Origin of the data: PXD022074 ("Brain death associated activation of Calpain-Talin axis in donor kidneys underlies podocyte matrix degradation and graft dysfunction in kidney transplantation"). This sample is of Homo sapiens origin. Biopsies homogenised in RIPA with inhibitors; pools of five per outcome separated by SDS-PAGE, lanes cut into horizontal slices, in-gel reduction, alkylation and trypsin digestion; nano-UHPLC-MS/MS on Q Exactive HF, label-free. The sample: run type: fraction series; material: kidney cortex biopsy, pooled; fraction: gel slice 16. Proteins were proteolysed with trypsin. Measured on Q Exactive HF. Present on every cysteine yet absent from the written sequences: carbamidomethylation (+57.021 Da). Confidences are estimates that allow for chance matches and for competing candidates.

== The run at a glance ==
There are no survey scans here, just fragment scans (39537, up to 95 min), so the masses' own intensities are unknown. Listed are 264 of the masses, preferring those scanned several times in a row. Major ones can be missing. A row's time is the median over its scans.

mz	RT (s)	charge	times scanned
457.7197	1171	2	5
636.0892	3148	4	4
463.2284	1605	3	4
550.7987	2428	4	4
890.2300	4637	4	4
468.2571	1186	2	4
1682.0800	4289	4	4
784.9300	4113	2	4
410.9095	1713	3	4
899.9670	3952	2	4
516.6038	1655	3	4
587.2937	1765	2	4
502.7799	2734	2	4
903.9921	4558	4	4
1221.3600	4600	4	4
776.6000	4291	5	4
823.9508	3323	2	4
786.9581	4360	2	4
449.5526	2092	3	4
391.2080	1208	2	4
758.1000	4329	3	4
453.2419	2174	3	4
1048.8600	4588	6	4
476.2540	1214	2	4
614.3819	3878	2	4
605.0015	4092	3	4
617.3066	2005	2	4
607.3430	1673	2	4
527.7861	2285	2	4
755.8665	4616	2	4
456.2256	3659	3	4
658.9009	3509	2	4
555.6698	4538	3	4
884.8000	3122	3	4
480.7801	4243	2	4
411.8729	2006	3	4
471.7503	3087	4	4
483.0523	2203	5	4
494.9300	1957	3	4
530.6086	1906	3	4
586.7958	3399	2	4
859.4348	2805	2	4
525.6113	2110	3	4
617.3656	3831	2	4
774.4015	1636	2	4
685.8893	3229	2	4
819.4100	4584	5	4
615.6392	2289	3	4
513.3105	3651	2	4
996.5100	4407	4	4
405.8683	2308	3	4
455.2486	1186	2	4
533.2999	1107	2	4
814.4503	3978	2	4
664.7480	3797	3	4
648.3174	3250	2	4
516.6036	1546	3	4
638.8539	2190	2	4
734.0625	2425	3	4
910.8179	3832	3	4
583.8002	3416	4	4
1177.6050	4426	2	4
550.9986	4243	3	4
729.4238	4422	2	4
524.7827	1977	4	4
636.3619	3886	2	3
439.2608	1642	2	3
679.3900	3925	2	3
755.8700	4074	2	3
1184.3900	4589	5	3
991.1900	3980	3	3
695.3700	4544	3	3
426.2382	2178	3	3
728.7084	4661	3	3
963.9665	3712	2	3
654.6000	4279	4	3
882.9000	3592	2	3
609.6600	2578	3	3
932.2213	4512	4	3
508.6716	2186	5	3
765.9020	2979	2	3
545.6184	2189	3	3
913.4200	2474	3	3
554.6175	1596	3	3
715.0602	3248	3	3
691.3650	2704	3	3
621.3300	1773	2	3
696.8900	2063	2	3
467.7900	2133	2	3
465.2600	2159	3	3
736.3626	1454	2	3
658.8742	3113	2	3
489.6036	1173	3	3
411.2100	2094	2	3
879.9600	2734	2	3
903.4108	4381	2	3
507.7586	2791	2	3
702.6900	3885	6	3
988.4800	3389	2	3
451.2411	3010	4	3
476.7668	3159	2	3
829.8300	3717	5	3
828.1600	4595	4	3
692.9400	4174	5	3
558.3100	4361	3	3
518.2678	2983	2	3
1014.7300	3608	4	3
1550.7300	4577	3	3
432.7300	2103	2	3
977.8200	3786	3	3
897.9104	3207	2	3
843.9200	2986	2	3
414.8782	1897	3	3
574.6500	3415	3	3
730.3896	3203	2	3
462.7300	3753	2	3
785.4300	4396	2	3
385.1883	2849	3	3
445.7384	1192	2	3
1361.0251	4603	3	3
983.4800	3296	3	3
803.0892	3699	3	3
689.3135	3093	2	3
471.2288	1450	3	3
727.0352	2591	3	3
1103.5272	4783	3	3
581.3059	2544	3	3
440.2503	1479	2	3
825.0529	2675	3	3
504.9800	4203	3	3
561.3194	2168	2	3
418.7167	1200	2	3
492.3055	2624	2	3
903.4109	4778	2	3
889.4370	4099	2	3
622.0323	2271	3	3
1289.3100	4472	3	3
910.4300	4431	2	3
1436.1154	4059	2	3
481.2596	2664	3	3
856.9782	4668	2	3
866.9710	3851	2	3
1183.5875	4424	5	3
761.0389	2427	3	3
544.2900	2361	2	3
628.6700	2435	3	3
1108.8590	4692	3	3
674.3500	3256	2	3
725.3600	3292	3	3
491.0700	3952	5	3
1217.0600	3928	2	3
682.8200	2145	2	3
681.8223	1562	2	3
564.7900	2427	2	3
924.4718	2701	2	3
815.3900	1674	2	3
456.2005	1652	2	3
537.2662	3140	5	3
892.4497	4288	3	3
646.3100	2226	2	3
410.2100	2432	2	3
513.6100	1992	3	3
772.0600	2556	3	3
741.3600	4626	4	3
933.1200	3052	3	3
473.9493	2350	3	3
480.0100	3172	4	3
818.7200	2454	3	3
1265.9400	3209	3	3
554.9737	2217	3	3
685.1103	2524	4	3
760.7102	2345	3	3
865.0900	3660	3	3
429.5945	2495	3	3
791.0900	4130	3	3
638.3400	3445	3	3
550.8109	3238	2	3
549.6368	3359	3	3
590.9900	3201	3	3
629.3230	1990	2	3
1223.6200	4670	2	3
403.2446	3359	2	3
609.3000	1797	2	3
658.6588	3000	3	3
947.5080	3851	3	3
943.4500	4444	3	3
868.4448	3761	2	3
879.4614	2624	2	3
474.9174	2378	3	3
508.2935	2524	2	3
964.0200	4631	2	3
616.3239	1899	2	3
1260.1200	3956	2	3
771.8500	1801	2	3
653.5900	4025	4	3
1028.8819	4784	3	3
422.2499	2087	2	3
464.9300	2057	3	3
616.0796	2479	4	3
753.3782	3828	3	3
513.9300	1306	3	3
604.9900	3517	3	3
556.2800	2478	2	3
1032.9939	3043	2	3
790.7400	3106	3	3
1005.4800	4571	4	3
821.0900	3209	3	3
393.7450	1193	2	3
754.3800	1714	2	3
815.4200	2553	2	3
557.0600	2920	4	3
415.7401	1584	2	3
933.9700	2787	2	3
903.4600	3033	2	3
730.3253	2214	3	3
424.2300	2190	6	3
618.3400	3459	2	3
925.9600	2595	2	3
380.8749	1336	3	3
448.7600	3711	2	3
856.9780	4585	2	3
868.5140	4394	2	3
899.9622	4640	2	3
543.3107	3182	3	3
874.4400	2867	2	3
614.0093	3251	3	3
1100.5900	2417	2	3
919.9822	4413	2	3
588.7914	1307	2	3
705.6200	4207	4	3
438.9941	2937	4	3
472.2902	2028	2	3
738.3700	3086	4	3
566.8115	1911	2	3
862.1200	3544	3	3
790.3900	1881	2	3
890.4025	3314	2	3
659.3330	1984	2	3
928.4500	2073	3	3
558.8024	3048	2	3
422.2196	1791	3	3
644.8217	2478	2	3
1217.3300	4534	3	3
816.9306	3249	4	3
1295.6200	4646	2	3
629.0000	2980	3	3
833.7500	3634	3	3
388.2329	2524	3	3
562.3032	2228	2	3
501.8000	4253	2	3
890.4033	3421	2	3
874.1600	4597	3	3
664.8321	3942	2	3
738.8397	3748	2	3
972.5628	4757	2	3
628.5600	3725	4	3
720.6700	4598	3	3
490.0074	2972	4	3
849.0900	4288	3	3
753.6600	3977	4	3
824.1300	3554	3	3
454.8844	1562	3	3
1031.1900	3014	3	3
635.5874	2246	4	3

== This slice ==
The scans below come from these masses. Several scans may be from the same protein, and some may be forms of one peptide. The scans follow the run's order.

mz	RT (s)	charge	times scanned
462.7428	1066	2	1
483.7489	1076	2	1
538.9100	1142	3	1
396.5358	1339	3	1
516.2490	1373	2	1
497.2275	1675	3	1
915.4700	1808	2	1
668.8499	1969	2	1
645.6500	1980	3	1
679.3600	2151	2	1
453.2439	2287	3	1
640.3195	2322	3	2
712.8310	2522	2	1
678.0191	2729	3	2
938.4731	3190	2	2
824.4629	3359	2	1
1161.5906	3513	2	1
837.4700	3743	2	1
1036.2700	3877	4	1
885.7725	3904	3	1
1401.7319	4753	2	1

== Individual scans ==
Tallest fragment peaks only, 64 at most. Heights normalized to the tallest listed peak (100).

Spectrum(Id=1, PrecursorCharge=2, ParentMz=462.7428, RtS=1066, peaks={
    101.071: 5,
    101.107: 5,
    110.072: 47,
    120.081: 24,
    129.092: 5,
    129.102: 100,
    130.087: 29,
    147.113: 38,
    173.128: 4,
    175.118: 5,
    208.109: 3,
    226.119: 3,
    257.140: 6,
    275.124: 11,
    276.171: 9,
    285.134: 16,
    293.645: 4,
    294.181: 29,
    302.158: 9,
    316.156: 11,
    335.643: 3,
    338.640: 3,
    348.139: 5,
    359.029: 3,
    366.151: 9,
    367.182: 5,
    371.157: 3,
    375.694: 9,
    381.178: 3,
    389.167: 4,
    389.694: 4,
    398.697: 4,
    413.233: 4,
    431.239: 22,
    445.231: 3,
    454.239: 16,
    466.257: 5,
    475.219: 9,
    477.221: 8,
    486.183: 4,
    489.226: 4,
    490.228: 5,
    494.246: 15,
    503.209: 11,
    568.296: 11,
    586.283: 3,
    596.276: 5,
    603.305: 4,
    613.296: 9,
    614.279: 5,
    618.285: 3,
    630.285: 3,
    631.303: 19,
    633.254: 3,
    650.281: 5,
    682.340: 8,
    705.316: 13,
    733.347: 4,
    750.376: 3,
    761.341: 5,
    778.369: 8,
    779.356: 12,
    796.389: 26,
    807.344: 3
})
Putative peptide: KNNHHFK
Confidence in the match: near certain, 99%
Lower-ranked matches: none in contention
Source protein: Gamma-glutamyl hydrolase (GGH, Q92820)
Annotation: 101.107 -> a1; 110.072 -> imm(H); 120.081 -> imm(F); 129.102 -> y1-H2O; 130.087 -> y1-NH3; 147.113 -> y1; 226.119 -> b2-NH3; 257.140 -> int. HF-CO; 275.124 -> int. HH; 276.171 -> y2-H2O; 285.134 -> int. HF; 294.181 -> y2; 316.156 -> b5²⁺; 366.151 -> int. NNH; 381.178 -> b6-NH3²⁺; 389.167 -> int. NHH; 389.694 -> b6²⁺; 398.697 -> y6²⁺; 431.239 -> y3; 477.221 -> b4-NH3; 494.246 -> b4; 503.209 -> int. NNHH; 568.296 -> y4; 613.296 -> b5-H2O; 614.279 -> b5-NH3; 631.303 -> b5; 682.340 -> y5; 750.376 -> a6; 761.341 -> b6-NH3; 778.369 -> b6; 779.356 -> y6-NH3; 796.389 -> y6

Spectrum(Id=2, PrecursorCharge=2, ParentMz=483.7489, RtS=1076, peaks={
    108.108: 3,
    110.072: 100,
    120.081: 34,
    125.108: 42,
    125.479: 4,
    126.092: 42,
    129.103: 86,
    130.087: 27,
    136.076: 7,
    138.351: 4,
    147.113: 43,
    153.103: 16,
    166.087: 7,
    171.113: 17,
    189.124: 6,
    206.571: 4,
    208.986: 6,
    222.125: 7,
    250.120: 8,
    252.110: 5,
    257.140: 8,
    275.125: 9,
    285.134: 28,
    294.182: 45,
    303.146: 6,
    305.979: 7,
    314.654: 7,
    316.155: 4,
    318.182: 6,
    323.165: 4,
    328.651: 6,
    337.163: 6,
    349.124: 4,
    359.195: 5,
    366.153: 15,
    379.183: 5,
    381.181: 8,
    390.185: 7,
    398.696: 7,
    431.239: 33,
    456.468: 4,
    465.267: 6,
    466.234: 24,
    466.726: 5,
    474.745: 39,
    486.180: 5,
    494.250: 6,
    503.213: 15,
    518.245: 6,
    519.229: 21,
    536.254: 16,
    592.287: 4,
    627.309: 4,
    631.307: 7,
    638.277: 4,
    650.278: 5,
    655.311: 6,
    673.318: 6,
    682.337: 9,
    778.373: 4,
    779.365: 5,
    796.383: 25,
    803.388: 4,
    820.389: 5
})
Compared with scan 1, the neutral mass is about 42.01 Da heavier. Shared peaks include that scan's y1, y2, y3, y5, y6 and y6²⁺. Shifted by that mass, divided by the ion's charge: that scan's b4 to 536.254, b5 to 673.318, b5²⁺ to 337.163, b6 to 820.389.
Putative peptide: [+42.0106]-KNNHHFK
Confidence in the match: very likely, 90%
Lower-ranked matches: none in contention
Source protein: Gamma-glutamyl hydrolase (GGH, Q92820)
Annotation: 110.072 -> imm(H); 120.081 -> imm(F); 129.103 -> y1-H2O; 130.087 -> y1-NH3; 147.113 -> y1; 171.113 -> b1; 252.110 -> int. NH; 257.140 -> int. HF-CO; 275.125 -> int. HH; 285.134 -> int. HF; 294.182 -> y2; 328.651 -> b5-NH3²⁺; 337.163 -> b5²⁺; 366.153 -> int. NNH; 390.185 -> y6-NH3²⁺; 398.696 -> y6²⁺; 431.239 -> y3; 474.745 -> parent-H2O²⁺; 503.213 -> int. NNHH; 518.245 -> b4-H2O; 519.229 -> b4-NH3; 536.254 -> b4; 655.311 -> b5-H2O; 673.318 -> b5; 682.337 -> y5; 779.365 -> y6-NH3; 796.383 -> y6; 820.389 -> b6

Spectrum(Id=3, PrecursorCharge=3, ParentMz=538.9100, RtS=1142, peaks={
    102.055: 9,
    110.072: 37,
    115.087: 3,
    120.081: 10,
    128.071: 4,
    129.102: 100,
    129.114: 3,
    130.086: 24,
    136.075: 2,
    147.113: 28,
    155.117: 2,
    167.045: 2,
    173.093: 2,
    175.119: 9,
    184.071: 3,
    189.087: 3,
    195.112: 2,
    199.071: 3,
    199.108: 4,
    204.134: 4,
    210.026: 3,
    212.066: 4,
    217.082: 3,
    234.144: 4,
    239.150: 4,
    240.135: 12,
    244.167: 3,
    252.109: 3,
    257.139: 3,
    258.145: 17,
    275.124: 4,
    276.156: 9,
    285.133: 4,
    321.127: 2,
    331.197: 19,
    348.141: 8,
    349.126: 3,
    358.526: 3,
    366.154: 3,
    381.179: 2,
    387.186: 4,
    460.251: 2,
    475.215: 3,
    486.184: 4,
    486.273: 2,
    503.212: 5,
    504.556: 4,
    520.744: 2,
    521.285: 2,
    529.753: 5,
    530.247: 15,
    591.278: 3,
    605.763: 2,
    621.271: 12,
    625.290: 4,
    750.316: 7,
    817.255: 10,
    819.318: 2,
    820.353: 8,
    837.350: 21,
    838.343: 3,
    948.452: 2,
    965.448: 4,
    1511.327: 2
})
Putative peptide: NNHHFKSESEEEK
Confidence in the match: near certain, 99%
Lower-ranked matches: none in contention
Source protein: Gamma-glutamyl hydrolase (GGH, Q92820)
Annotation: 102.055 -> imm(E); 110.072 -> imm(H); 120.081 -> imm(F); 129.102 -> y1-H2O; 130.086 -> y1-NH3; 147.113 -> y1; 189.087 -> int. SE-CO; 199.071 -> int. SE-H2O; 212.066 -> b2-NH3; 217.082 -> int. SE; 252.109 -> b4²⁺; 257.139 -> int. HF-CO; 258.145 -> y2-H2O; 275.124 -> int. HH; 276.156 -> y2; 285.133 -> int. HF; 348.141 -> b3-H2O; 349.126 -> b3-NH3; 366.154 -> b3; 381.179 -> b6-NH3²⁺; 387.186 -> y3-H2O; 475.215 -> a4; 486.184 -> b4-NH3; 503.212 -> b4; 605.763 -> b10²⁺; 621.271 -> y5; 625.290 -> y10²⁺; 750.316 -> y6; 837.350 -> y7; 965.448 -> y8

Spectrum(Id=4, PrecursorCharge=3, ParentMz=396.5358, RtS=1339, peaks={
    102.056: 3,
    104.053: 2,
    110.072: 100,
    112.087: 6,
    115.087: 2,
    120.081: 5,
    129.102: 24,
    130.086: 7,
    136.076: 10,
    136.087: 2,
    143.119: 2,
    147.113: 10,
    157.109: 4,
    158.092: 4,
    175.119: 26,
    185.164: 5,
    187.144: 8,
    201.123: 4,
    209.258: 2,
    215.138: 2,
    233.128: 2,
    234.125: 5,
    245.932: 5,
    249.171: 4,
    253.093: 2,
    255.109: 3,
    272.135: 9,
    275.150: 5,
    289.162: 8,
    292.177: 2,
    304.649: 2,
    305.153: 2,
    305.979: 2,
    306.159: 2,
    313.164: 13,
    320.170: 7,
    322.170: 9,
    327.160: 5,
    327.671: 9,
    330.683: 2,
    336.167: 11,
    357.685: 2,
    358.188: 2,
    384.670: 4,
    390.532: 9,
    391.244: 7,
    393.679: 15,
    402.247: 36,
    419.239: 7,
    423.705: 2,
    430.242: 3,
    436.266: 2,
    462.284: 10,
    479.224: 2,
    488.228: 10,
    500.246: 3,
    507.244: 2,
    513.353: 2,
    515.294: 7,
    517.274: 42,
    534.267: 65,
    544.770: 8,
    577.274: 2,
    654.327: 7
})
Putative peptide: RYVDHDLNR
Confidence in the match: near certain, 99%
Lower-ranked matches: none in contention
Source protein: N-acyl-aromatic-L-amino acid amidohydrolase (carboxylate-forming) (ACY3, Q96HD9)
Annotation: 110.072 -> imm(H); 112.087 -> imm(R-NH3); 136.076 -> imm(Y); 157.109 -> y1-H2O; 158.092 -> y1-NH3; 175.119 -> y1; 253.093 -> int. DH; 272.135 -> y2-NH3; 289.162 -> y2; 292.177 -> a2; 320.170 -> b2; 327.160 -> b5-H2O²⁺; 327.671 -> y5²⁺; 336.167 -> b5²⁺; 384.670 -> b6-H2O²⁺; 390.532 -> parent-H2O³⁺; 391.244 -> a3; 393.679 -> b6²⁺; 402.247 -> y3; 419.239 -> b3; 500.246 -> y4-NH3; 507.244 -> b8²⁺; 517.274 -> y4; 534.267 -> b4; 654.327 -> y5

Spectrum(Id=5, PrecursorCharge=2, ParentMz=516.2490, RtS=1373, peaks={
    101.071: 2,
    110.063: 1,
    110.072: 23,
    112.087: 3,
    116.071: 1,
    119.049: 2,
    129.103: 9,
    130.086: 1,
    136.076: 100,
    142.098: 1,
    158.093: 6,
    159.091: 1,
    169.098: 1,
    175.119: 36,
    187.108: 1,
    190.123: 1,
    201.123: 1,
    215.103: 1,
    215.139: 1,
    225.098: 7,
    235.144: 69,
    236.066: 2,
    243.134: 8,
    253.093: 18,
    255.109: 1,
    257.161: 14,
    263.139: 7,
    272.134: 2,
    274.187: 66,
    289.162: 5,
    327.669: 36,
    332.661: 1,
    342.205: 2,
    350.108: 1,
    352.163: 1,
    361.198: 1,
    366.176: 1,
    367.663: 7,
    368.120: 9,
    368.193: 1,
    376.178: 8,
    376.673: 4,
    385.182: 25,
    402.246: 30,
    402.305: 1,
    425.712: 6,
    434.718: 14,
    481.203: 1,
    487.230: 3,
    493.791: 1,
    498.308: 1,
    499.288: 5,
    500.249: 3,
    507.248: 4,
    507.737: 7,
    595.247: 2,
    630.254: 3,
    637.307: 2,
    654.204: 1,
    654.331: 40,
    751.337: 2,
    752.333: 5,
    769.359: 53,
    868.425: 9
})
Relative to scan 4, the neutral mass is about 156.10 Da lighter. Shared peaks include that scan's y1, y2, y3, y5 and y5²⁺. Shifted by that mass: scan 4's b3 to 263.139 (b2 here).
Putative peptide: YVDHDLNR
Confidence in the match: near certain, 99%
Lower-ranked matches: none in contention
Source protein: N-acyl-aromatic-L-amino acid amidohydrolase (carboxylate-forming) (ACY3, Q96HD9)
Annotation: 110.072 -> imm(H); 112.087 -> imm(R-NH3); 136.076 -> imm(Y); 158.093 -> y1-NH3; 175.119 -> y1; 187.108 -> int. VD-CO; 215.103 -> int. VD; 225.098 -> int. DH-CO; 235.144 -> a2; 253.093 -> int. DH; 263.139 -> b2; 272.134 -> y2-NH3; 289.162 -> y2; 327.669 -> y5²⁺; 352.163 -> int. VDH; 366.176 -> int. HDL; 368.120 -> int. DHD; 376.178 -> y6-H2O²⁺; 376.673 -> y6-NH3²⁺; 385.182 -> y6²⁺; 402.246 -> y3; 425.712 -> y7-H2O²⁺; 434.718 -> y7²⁺; 481.203 -> int. DHDL; 500.249 -> y4-NH3; 507.248 -> parent-H2O²⁺; 507.737 -> parent-NH3²⁺; 630.254 -> b5; 637.307 -> y5-NH3; 654.331 -> y5; 752.333 -> y6-NH3; 769.359 -> y6; 868.425 -> y7

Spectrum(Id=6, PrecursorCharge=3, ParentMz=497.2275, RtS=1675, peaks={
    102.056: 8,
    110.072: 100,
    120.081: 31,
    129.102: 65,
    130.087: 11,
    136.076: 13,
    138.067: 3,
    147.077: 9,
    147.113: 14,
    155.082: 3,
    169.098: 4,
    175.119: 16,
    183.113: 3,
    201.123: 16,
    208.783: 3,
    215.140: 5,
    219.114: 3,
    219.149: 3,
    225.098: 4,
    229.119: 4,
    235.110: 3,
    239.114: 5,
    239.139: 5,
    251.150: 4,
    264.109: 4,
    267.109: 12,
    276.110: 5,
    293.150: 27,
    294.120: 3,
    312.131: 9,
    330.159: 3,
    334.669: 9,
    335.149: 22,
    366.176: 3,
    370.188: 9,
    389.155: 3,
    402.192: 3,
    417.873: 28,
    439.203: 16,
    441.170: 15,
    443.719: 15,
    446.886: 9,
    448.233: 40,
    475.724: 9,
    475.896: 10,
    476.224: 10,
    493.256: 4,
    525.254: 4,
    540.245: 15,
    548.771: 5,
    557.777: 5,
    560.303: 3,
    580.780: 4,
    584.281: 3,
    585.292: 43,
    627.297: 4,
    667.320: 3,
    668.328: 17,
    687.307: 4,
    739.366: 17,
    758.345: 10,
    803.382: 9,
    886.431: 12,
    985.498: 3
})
Putative peptide: SSHEVFAM[+15.9949]HLCR
Confidence in the match: near certain, 99%
Lower-ranked matches: none in contention
Source protein: N-acyl-aromatic-L-amino acid amidohydrolase (carboxylate-forming) (ACY3, Q96HD9)
Annotation: 102.056 -> imm(E); 110.072 -> imm(H); 120.081 -> imm(F); 147.077 -> a2; 175.119 -> y1; 201.123 -> int. EV-CO; 219.114 -> int. FA; 225.098 -> int. SH; 229.119 -> int. EV; 239.114 -> int. HE-CO; 251.150 -> int. HL; 267.109 -> int. HE; 293.150 -> y4²⁺; 294.120 -> b3-H2O; 312.131 -> b3; 335.149 -> y2; 366.176 -> int. HEV; 370.188 -> y6-CH4SO²⁺; 402.192 -> y6²⁺; 439.203 -> y10³⁺; 441.170 -> b4; 443.719 -> y7-CH4SO²⁺; 448.233 -> y3; 475.724 -> y7²⁺; 475.896 -> parent-CH4SO³⁺; 476.224 -> y7²⁺ M+1; 493.256 -> y8-CH4SO²⁺; 525.254 -> y8²⁺; 540.245 -> b5; 585.292 -> y4; 668.328 -> y5-CH4SO; 687.307 -> b6; 739.366 -> y6-CH4SO; 758.345 -> b7; 886.431 -> y7-CH4SO; 985.498 -> y8-CH4SO

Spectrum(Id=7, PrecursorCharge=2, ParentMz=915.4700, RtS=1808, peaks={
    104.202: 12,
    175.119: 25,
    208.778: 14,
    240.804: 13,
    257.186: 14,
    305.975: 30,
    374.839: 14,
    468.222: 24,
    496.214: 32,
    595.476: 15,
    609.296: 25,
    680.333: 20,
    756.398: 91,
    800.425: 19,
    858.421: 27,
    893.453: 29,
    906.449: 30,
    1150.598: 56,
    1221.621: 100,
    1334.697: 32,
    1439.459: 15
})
Putative peptide: TEAGHLAGTVHPQLQDR
Confidence in the match: very likely, 90%
Lower-ranked matches: none in contention
Source protein: N-acyl-aromatic-L-amino acid amidohydrolase (carboxylate-forming) (ACY3, Q96HD9)
Annotation: 175.119 -> y1; 468.222 -> a5; 496.214 -> b5; 609.296 -> b6; 680.333 -> b7; 756.398 -> y6; 800.425 -> y15²⁺; 893.453 -> y7; 906.449 -> parent-H2O²⁺; 1150.598 -> y10; 1221.621 -> y11; 1334.697 -> y12

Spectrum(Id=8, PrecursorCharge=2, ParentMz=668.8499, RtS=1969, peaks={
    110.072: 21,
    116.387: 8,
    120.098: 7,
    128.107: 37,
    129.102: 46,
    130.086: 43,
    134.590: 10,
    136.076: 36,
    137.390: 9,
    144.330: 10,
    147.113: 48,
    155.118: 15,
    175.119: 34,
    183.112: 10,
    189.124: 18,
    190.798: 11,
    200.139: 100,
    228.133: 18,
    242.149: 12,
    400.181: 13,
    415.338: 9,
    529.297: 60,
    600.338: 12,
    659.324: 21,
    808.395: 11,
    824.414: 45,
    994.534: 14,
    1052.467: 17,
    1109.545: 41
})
Putative peptide: NLDGISHAPN[+0.9840]AVK
Confidence in the match: very likely, 85%
Lower-ranked matches: none in contention
Source protein: Gamma-glutamyl hydrolase (GGH, Q92820)
Annotation: 110.072 -> imm(H); 129.102 -> y1-H2O; 130.086 -> y1-NH3; 147.113 -> y1; 200.139 -> a2; 228.133 -> b2; 400.181 -> b4; 529.297 -> y5; 600.338 -> y6; 808.395 -> b8; 824.414 -> y8; 994.534 -> y10; 1109.545 -> y11

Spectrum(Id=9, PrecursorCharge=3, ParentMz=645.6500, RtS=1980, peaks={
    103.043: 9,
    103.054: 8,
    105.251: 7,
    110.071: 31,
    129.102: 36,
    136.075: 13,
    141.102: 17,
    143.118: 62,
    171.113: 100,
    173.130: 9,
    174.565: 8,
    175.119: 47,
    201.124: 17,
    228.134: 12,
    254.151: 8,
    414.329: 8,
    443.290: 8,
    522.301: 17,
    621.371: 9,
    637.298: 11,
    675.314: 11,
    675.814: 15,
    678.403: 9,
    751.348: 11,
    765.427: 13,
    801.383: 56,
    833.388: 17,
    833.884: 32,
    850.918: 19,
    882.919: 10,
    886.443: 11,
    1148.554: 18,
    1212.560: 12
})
Putative peptide: VAVTGGTHGNEM[+15.9949]SGVYLAR
Confidence in the match: near certain, 99%
Lower-ranked matches: none in contention
Source protein: N-acyl-aromatic-L-amino acid amidohydrolase (carboxylate-forming) (ACY3, Q96HD9)
Annotation: 110.071 -> imm(H); 136.075 -> imm(Y); 143.118 -> a2; 171.113 -> b2; 173.130 -> int. VT-CO; 175.119 -> y1; 201.124 -> int. VT; 522.301 -> y4; 621.371 -> y5; 675.314 -> y12²⁺; 675.814 -> y12²⁺ M+1; 678.403 -> y6; 765.427 -> y7; 801.383 -> y16-CH4SO²⁺; 833.388 -> y16²⁺; 833.884 -> y16²⁺ M+1; 850.918 -> y17-CH4SO²⁺; 882.919 -> y17²⁺; 1212.560 -> y11

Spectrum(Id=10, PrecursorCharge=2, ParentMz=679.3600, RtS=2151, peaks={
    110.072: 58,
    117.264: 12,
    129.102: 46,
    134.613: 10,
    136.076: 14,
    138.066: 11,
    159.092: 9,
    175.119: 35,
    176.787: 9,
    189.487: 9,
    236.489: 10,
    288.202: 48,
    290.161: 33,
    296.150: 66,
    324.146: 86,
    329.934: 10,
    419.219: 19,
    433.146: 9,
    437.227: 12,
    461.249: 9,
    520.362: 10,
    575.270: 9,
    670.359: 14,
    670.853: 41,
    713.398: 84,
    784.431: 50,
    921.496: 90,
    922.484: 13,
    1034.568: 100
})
Putative peptide: HWLHAPAELQR
Confidence in the match: near certain, 99%
Lower-ranked matches: none in contention
Source protein: N-acyl-aromatic-L-amino acid amidohydrolase (carboxylate-forming) (ACY3, Q96HD9)
Annotation: 110.072 -> imm(H); 159.092 -> imm(W); 175.119 -> y1; 296.150 -> a2; 324.146 -> b2; 419.219 -> b3-H2O; 437.227 -> b3; 461.249 -> y8²⁺; 670.359 -> parent-H2O²⁺; 670.853 -> parent-NH3²⁺; 713.398 -> y6; 784.431 -> y7; 921.496 -> y8; 1034.568 -> y9

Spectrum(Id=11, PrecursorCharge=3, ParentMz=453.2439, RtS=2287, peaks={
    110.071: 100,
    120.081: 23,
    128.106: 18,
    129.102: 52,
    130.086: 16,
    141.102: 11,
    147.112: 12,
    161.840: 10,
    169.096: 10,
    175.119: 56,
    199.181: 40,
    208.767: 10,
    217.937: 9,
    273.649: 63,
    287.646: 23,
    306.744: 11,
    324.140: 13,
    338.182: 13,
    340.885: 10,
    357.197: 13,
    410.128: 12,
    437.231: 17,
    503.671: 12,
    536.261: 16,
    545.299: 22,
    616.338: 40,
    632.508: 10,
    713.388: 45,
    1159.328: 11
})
Same neutral mass as scan 10, in a different charge state, but 2 min later. Recurring here: scan 10's b2, b3, y1 and y6.
Putative peptide: HWLHAPAELQR
Confidence in the match: near certain, 99%
Lower-ranked matches: none in contention
Source protein: N-acyl-aromatic-L-amino acid amidohydrolase (carboxylate-forming) (ACY3, Q96HD9)
Annotation: 110.071 -> imm(H); 141.102 -> int. AP-CO; 169.096 -> int. AP; 175.119 -> y1; 287.646 -> b4²⁺; 324.140 -> b2; 357.197 -> y6²⁺; 437.231 -> b3; 545.299 -> y4; 616.338 -> y5; 713.388 -> y6

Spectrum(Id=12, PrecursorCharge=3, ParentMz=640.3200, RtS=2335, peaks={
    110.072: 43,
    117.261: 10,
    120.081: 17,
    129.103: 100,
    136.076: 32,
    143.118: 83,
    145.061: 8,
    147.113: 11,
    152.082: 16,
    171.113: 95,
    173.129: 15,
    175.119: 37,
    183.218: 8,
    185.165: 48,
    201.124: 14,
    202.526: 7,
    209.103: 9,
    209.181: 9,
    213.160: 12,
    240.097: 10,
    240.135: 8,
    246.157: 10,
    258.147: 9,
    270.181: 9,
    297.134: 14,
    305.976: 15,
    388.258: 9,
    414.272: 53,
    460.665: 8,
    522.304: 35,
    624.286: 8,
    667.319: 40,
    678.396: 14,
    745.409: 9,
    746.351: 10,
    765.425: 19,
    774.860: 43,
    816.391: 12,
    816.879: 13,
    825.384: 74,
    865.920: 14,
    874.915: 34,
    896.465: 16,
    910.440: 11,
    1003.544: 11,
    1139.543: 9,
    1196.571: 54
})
Against scan 9, the neutral mass is about 15.99 Da lighter. The peaks in common include that scan's b2, y1, y4, y6 and y7. Moved by the same mass, divided by the ion's charge: that scan's y11 to 1196.571, y12²⁺ to 667.319, y16²⁺ to 825.384, y17²⁺ to 874.915.
Putative peptide: VAVTGGTHGNEMSGVYLAR
Confidence in the match: near certain, 99%
Lower-ranked matches: none in contention
Source protein: N-acyl-aromatic-L-amino acid amidohydrolase (carboxylate-forming) (ACY3, Q96HD9)
Annotation: 110.072 -> imm(H); 136.076 -> imm(Y); 143.118 -> a2; 145.061 -> int. SG; 171.113 -> b2; 173.129 -> int. VT-CO; 175.119 -> y1; 201.124 -> int. VT; 240.135 -> int. VTG-H2O; 246.157 -> y2; 258.147 -> int. VTG; 270.181 -> b3; 522.304 -> y4; 667.319 -> y12²⁺; 678.396 -> y6; 746.351 -> y14²⁺; 765.425 -> y7; 774.860 -> y15²⁺; 816.391 -> y16-H2O²⁺; 816.879 -> y16-NH3²⁺; 825.384 -> y16²⁺; 865.920 -> y17-H2O²⁺; 874.915 -> y17²⁺; 896.465 -> y8; 910.440 -> y18²⁺; 1139.543 -> y10; 1196.571 -> y11

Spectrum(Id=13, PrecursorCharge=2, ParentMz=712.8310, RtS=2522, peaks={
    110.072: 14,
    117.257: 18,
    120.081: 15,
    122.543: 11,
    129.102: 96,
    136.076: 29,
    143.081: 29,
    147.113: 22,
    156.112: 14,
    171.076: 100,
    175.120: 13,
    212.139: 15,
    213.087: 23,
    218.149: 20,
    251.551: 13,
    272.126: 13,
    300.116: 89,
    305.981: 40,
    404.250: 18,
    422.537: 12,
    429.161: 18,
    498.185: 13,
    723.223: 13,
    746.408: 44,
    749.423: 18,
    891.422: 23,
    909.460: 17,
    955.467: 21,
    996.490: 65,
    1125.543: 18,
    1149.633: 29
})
Putative peptide: [+26.0157]-SGEESYNLDSVAK
Confidence in the match: very likely, 85%
Lower-ranked matches: none in contention
Source protein: N-acyl-aromatic-L-amino acid amidohydrolase (carboxylate-forming) (ACY3, Q96HD9)
Annotation: 129.102 -> y1-H2O; 136.076 -> imm(Y); 143.081 -> a2; 147.113 -> y1; 171.076 -> b2; 218.149 -> y2; 272.126 -> a3; 300.116 -> b3; 404.250 -> y4; 429.161 -> b4; 498.185 -> b5-H2O; 746.408 -> y7; 909.460 -> y8; 996.490 -> y9; 1125.543 -> y10

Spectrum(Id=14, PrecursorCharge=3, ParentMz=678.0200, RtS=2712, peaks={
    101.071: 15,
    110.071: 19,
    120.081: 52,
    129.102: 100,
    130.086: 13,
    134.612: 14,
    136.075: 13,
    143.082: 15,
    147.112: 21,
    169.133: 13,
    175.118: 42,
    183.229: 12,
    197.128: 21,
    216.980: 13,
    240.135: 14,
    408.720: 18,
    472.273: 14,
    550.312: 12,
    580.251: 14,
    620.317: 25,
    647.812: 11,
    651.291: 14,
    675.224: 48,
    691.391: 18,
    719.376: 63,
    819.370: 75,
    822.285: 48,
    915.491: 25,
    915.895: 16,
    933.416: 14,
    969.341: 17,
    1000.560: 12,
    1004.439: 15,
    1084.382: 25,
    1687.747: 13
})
Putative peptide: RASFSAVPVLANPAATSGCR
Confidence in the match: near certain, 99%
Lower-ranked matches: none in contention
Source protein: N-acyl-aromatic-L-amino acid amidohydrolase (carboxylate-forming) (ACY3, Q96HD9)
Annotation: 120.081 -> imm(F); 143.082 -> int. AA; 169.133 -> int. VP-CO; 175.118 -> y1; 197.128 -> int. VP; 240.135 -> int. PAA; 408.720 -> b8²⁺; 550.312 -> b11²⁺; 580.251 -> y5; 620.317 -> b6; 651.291 -> y6; 691.391 -> b14²⁺; 719.376 -> b7; 819.370 -> y8; 915.491 -> b9; 933.416 -> y9; 1004.439 -> y10

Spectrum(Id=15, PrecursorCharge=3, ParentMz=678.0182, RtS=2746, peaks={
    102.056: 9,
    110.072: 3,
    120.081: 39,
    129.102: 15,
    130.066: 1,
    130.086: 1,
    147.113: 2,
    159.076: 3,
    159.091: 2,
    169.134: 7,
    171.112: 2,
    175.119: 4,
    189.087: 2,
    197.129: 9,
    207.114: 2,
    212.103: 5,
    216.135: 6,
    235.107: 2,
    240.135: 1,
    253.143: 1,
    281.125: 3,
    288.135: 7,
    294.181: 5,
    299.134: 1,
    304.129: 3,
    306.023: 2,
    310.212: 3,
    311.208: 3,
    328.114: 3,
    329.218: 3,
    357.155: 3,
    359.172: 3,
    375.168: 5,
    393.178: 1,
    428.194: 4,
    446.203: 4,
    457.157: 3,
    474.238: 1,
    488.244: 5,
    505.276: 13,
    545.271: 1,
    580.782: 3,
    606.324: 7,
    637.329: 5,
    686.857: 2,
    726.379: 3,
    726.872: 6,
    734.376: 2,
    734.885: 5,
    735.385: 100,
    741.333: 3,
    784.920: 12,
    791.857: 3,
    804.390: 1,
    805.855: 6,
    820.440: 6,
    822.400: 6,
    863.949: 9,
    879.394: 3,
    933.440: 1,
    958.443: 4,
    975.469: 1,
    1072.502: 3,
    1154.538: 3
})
Putative peptide: ASFSAVPVLANPAATSGCRR
Confidence in the match: near certain, 99%
Lower-ranked matches: none in contention
Source protein: N-acyl-aromatic-L-amino acid amidohydrolase (carboxylate-forming) (ACY3, Q96HD9)
Annotation: 120.081 -> imm(F); 159.076 -> b2; 169.134 -> int. VP-CO; 171.112 -> int. AV; 175.119 -> y1; 189.087 -> int. TS; 197.129 -> int. VP; 207.114 -> int. SF-CO; 212.103 -> int. NP; 235.107 -> int. SF; 240.135 -> int. PAA; 288.135 -> b3-H2O; 310.212 -> int. PVL; 375.168 -> b4-H2O; 393.178 -> b4; 446.203 -> b5-H2O; 488.244 -> y9²⁺; 545.271 -> y10²⁺; 580.782 -> y11²⁺; 637.329 -> y12²⁺; 686.857 -> y13²⁺; 726.379 -> y14-H2O²⁺; 726.872 -> y14-NH3²⁺; 735.385 -> y14²⁺; 784.920 -> y15²⁺; 820.440 -> y16²⁺; 863.949 -> y17²⁺; 958.443 -> y9-NH3; 975.469 -> y9; 1072.502 -> y10-NH3

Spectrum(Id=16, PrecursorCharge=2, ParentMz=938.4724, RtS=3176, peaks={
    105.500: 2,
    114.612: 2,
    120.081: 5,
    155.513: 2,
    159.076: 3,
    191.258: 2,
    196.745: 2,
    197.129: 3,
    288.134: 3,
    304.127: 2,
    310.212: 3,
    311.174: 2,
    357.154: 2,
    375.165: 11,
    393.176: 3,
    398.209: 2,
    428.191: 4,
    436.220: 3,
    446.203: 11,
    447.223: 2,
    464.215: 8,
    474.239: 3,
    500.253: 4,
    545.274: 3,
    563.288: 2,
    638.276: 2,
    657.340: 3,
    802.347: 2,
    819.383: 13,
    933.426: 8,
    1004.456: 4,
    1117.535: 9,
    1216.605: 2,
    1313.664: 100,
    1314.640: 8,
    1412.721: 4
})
Compared with scan 15, this peptide measures about 156.10 Da lighter. Shared peaks include scan 15's b2 and b4. Moved by the same mass, divided by the ion's charge: that scan's y9 to 819.383 (y8 here), y14²⁺ to 657.340 (y13²⁺ here).
Putative peptide: ASFSAVPVLANPAATSGCR
Confidence in the match: near certain, 99%
Lower-ranked matches: none in contention
Source protein: N-acyl-aromatic-L-amino acid amidohydrolase (carboxylate-forming) (ACY3, Q96HD9)
Annotation: 120.081 -> imm(F); 159.076 -> b2; 197.129 -> int. VP; 288.134 -> b3-H2O; 310.212 -> int. PVL; 375.165 -> b4-H2O; 393.176 -> b4; 436.220 -> a5; 446.203 -> b5-H2O; 464.215 -> b5; 545.274 -> b6-H2O; 563.288 -> b6; 657.340 -> y13²⁺; 802.347 -> y8-NH3; 819.383 -> y8; 933.426 -> y9; 1004.456 -> y10; 1117.535 -> y11; 1216.605 -> y12; 1313.664 -> y13; 1412.721 -> y14

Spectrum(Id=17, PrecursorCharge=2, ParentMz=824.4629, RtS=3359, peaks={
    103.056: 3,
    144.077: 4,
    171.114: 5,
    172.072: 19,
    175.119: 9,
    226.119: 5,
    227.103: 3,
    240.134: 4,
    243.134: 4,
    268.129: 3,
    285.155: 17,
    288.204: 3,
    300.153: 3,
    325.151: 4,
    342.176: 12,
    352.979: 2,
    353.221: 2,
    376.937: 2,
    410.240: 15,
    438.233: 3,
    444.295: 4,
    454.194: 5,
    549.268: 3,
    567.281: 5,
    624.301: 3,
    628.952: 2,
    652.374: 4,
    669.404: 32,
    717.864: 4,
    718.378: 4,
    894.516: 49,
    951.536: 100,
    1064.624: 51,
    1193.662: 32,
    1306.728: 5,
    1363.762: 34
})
Putative peptide: NGLGLELGPQPQGVLR
Confidence in the match: near certain, 99%
Lower-ranked matches: none in contention
Source protein: N-acyl-aromatic-L-amino acid amidohydrolase (carboxylate-forming) (ACY3, Q96HD9)
Annotation: 144.077 -> a2; 171.114 -> int. GL; 172.072 -> b2; 175.119 -> y1; 226.119 -> int. PQ; 243.134 -> int. LE; 268.129 -> b3-NH3; 285.155 -> b3; 288.204 -> y2; 300.153 -> int. GLE; 325.151 -> b4-NH3; 342.176 -> b4; 438.233 -> b5-NH3; 444.295 -> y4; 567.281 -> b6-NH3; 652.374 -> y6-NH3; 669.404 -> y6; 894.516 -> y8; 951.536 -> y9; 1064.624 -> y10; 1193.662 -> y11; 1306.728 -> y12; 1363.762 -> y13

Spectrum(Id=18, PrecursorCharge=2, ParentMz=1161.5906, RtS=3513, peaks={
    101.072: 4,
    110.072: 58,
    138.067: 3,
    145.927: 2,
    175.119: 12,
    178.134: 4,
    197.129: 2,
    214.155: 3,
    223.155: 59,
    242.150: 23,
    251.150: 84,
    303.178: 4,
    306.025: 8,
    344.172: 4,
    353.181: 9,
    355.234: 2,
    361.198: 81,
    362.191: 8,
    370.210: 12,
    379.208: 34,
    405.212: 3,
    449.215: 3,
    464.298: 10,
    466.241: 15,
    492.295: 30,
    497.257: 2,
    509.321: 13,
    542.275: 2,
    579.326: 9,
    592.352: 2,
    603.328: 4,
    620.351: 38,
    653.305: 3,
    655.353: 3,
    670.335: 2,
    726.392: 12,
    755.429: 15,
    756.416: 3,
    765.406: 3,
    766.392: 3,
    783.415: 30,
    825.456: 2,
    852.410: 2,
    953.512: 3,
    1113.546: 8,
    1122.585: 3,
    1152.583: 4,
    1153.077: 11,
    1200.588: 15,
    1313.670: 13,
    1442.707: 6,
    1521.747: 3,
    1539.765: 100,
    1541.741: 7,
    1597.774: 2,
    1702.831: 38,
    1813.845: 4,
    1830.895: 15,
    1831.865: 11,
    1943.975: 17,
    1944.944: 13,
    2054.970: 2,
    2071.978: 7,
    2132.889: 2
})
Putative peptide: HLQLQYPELSCQVFLYQR
Confidence in the match: near certain, 99%
Lower-ranked matches: none in contention
Source protein: N-acyl-aromatic-L-amino acid amidohydrolase (carboxylate-forming) (ACY3, Q96HD9)
Annotation: 101.072 -> imm(Q); 110.072 -> imm(H); 175.119 -> y1; 214.155 -> int. LQ-CO; 223.155 -> a2; 242.150 -> int. LQ; 251.150 -> b2; 303.178 -> y2; 355.234 -> int. LQL; 361.198 -> b3-H2O; 370.210 -> int. QLQ; 379.208 -> b3; 405.212 -> int. LQY; 449.215 -> y3-NH3; 464.298 -> a4; 466.241 -> y3; 492.295 -> b4; 579.326 -> y4; 592.352 -> a5; 603.328 -> b5-NH3; 620.351 -> b5; 726.392 -> y5; 765.406 -> b6-H2O; 766.392 -> b6-NH3; 783.415 -> b6; 825.456 -> y6; 953.512 -> y7; 1113.546 -> y8; 1122.585 -> b9; 1152.583 -> parent-H2O²⁺; 1153.077 -> parent-NH3²⁺; 1200.588 -> y9; 1313.670 -> y10; 1442.707 -> y11; 1521.747 -> y12-H2O; 1539.765 -> y12; 1702.831 -> y13; 1813.845 -> y14-NH3; 1830.895 -> y14; 1943.975 -> y15

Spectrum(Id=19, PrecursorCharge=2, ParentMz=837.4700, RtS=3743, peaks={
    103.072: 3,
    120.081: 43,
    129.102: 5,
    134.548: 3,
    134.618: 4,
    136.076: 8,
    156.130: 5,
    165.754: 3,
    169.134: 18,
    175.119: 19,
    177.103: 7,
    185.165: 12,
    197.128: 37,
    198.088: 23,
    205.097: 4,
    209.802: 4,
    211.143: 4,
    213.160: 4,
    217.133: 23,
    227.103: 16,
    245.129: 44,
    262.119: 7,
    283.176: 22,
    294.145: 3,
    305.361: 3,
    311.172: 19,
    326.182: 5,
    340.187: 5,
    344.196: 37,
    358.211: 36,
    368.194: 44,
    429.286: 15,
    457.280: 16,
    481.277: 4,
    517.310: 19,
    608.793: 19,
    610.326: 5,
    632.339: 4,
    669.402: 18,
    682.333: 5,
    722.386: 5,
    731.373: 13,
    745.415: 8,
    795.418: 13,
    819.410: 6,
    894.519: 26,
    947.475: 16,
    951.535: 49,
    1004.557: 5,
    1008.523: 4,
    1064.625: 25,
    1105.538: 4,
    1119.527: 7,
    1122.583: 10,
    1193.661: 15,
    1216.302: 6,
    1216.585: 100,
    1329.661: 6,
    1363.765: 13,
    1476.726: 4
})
Compared with scan 17, this peptide measures about 26.01 Da heavier. The peaks in common include that scan's y1, y6, y8, y9, y10, y11 and y13. Moved by the same mass: that scan's b2 to 198.088, b3 to 311.172, b4 to 368.194.
Putative peptide: [+26.0157]-NGLGLELGPQPQGVLR
Confidence in the match: very likely, 85%
Lower-ranked matches: none in contention
Source protein: N-acyl-aromatic-L-amino acid amidohydrolase (carboxylate-forming) (ACY3, Q96HD9)
Annotation: 175.119 -> y1; 198.088 -> b2; 283.176 -> a3; 294.145 -> b3-NH3; 311.172 -> b3; 368.194 -> b4; 481.277 -> b5; 610.326 -> b6; 669.402 -> y6; 894.519 -> y8; 951.535 -> y9; 1064.625 -> y10; 1193.661 -> y11; 1363.765 -> y13

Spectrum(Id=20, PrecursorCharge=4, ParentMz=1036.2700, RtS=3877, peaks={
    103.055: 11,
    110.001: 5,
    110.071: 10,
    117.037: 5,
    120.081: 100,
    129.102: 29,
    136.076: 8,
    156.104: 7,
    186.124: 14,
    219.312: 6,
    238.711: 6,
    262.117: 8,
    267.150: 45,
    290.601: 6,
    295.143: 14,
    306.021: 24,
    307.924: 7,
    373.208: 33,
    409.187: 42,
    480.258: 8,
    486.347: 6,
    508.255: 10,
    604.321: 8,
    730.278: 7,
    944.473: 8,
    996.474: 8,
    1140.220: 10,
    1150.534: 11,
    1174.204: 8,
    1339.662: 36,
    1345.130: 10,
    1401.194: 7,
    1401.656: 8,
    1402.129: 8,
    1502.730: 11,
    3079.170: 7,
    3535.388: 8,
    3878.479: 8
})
Putative peptide: FFNVLTTNTDGKIEFISTMEGYKYPVYGVQWHPEK as its M+3 isotope
Confidence in the match: toss-up, 55%
Lower-ranked matches: FFNVLTTN[+0.9840]TDGKIEFISTMEGYKYPVYGVQWHPEK as its M+2 isotope, long shot, 5%
Source protein: Gamma-glutamyl hydrolase (GGH, Q92820), if the peptide is right
Annotation (first sequence): 110.071 -> imm(H); 120.081 -> imm(F); 129.102 -> y1-H2O; 136.076 -> imm(Y); 186.124 -> int. GK; 262.117 -> int. FN; 267.150 -> a2; 295.143 -> b2; 373.208 -> y3; 409.187 -> b3; 480.258 -> a4; 508.255 -> b4; 1401.194 -> y23²⁺; 1502.730 -> y12

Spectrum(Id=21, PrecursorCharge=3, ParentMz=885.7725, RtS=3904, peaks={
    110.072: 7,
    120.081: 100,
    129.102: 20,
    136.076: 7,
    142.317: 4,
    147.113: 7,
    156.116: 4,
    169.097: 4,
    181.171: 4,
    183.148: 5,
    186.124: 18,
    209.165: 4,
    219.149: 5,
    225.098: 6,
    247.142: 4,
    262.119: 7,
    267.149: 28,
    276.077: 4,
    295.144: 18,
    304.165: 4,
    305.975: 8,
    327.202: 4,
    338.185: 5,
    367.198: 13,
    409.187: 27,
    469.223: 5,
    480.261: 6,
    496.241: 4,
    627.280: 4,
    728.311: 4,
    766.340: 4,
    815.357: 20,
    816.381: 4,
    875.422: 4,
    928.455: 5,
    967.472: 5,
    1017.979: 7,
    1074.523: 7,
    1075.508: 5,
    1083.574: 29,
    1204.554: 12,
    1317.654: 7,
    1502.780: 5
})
Putative peptide: FFNVLTTNTDGKIEFISTMEGYK
Confidence in the match: near certain, 99%
Lower-ranked matches: none in contention
Source protein: Gamma-glutamyl hydrolase (GGH, Q92820)
Annotation: 120.081 -> imm(F); 129.102 -> y1-H2O; 136.076 -> imm(Y); 147.113 -> y1; 186.124 -> int. GK; 262.119 -> int. FN; 267.149 -> a2; 295.144 -> b2; 327.202 -> int. NVL; 367.198 -> y3; 409.187 -> b3; 496.241 -> y4; 627.280 -> y5; 815.357 -> y7; 928.455 -> y8; 967.472 -> y17²⁺; 1017.979 -> y18²⁺; 1074.523 -> y19²⁺; 1075.508 -> y9; 1204.554 -> y10; 1317.654 -> y11; 1502.780 -> y13

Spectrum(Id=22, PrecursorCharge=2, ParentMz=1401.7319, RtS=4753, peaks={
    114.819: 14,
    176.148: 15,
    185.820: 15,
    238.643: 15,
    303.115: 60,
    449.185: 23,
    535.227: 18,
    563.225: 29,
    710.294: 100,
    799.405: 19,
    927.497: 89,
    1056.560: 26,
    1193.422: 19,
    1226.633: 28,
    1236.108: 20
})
Putative peptide: [+26.0157]-M[+15.9949]FQNFPTELLLSLAVEPLTANFHK
Confidence in the match: toss-up, 40%
Lower-ranked matches: none in contention
Source protein: Gamma-glutamyl hydrolase (GGH, Q92820), if the peptide is right
Annotation: 303.115 -> b2-H2O; 449.185 -> b3; 563.225 -> b4; 710.294 -> b5; 927.497 -> y8; 1056.560 -> y9; 1226.633 -> y11

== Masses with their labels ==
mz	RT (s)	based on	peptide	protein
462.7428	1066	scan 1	KNNHHFK	GGH
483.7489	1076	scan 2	[+42.0106]-KNNHHFK	GGH
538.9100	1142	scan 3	NNHHFKSESEEEK	GGH
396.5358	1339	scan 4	RYVDHDLNR	ACY3
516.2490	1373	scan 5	YVDHDLNR	ACY3
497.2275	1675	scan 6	SSHEVFAM[+15.9949]HLCR	ACY3
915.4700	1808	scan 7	TEAGHLAGTVHPQLQDR	ACY3
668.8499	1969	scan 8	NLDGISHAPN[+0.9840]AVK	GGH
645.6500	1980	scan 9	VAVTGGTHGNEM[+15.9949]SGVYLAR	ACY3
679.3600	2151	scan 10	HWLHAPAELQR	ACY3
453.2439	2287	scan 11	HWLHAPAELQR	ACY3
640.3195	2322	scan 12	VAVTGGTHGNEMSGVYLAR	ACY3
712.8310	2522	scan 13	[+26.0157]-SGEESYNLDSVAK	ACY3
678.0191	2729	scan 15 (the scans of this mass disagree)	ASFSAVPVLANPAATSGCRR	ACY3
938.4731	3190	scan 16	ASFSAVPVLANPAATSGCR	ACY3
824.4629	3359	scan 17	NGLGLELGPQPQGVLR	ACY3
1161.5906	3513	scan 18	HLQLQYPELSCQVFLYQR	ACY3
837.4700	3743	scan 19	[+26.0157]-NGLGLELGPQPQGVLR	ACY3
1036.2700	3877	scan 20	FFNVLTTNTDGKIEFISTMEGYKYPVYGVQWHPEK as its M+3 isotope (uncertain)	GGH, if the peptide is right
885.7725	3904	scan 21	FFNVLTTNTDGKIEFISTMEGYK	GGH
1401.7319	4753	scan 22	[+26.0157]-M[+15.9949]FQNFPTELLLSLAVEPLTANFHK (only a guess)	GGH, if the peptide is right

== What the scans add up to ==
- Scans 1, 2, 3, 8 and 21: 4 peptides of Gamma-glutamyl hydrolase (GGH, Q92820). These scans cover residues 213-235, 254-266 and 281-294 of its 318 residues. Scans 20 and 22 may belong here too.
- Scans 4, 5, 6, 7, 9, 10, 11, 12, 13, 14, 15, 16, 17, 18 and 19: 12 peptides of N-acyl-aromatic-L-amino acid amidohydrolase (carboxylate-forming) (ACY3, Q96HD9). These scans cover residues 14-71, 130-188 and 234-250 of its 319 residues.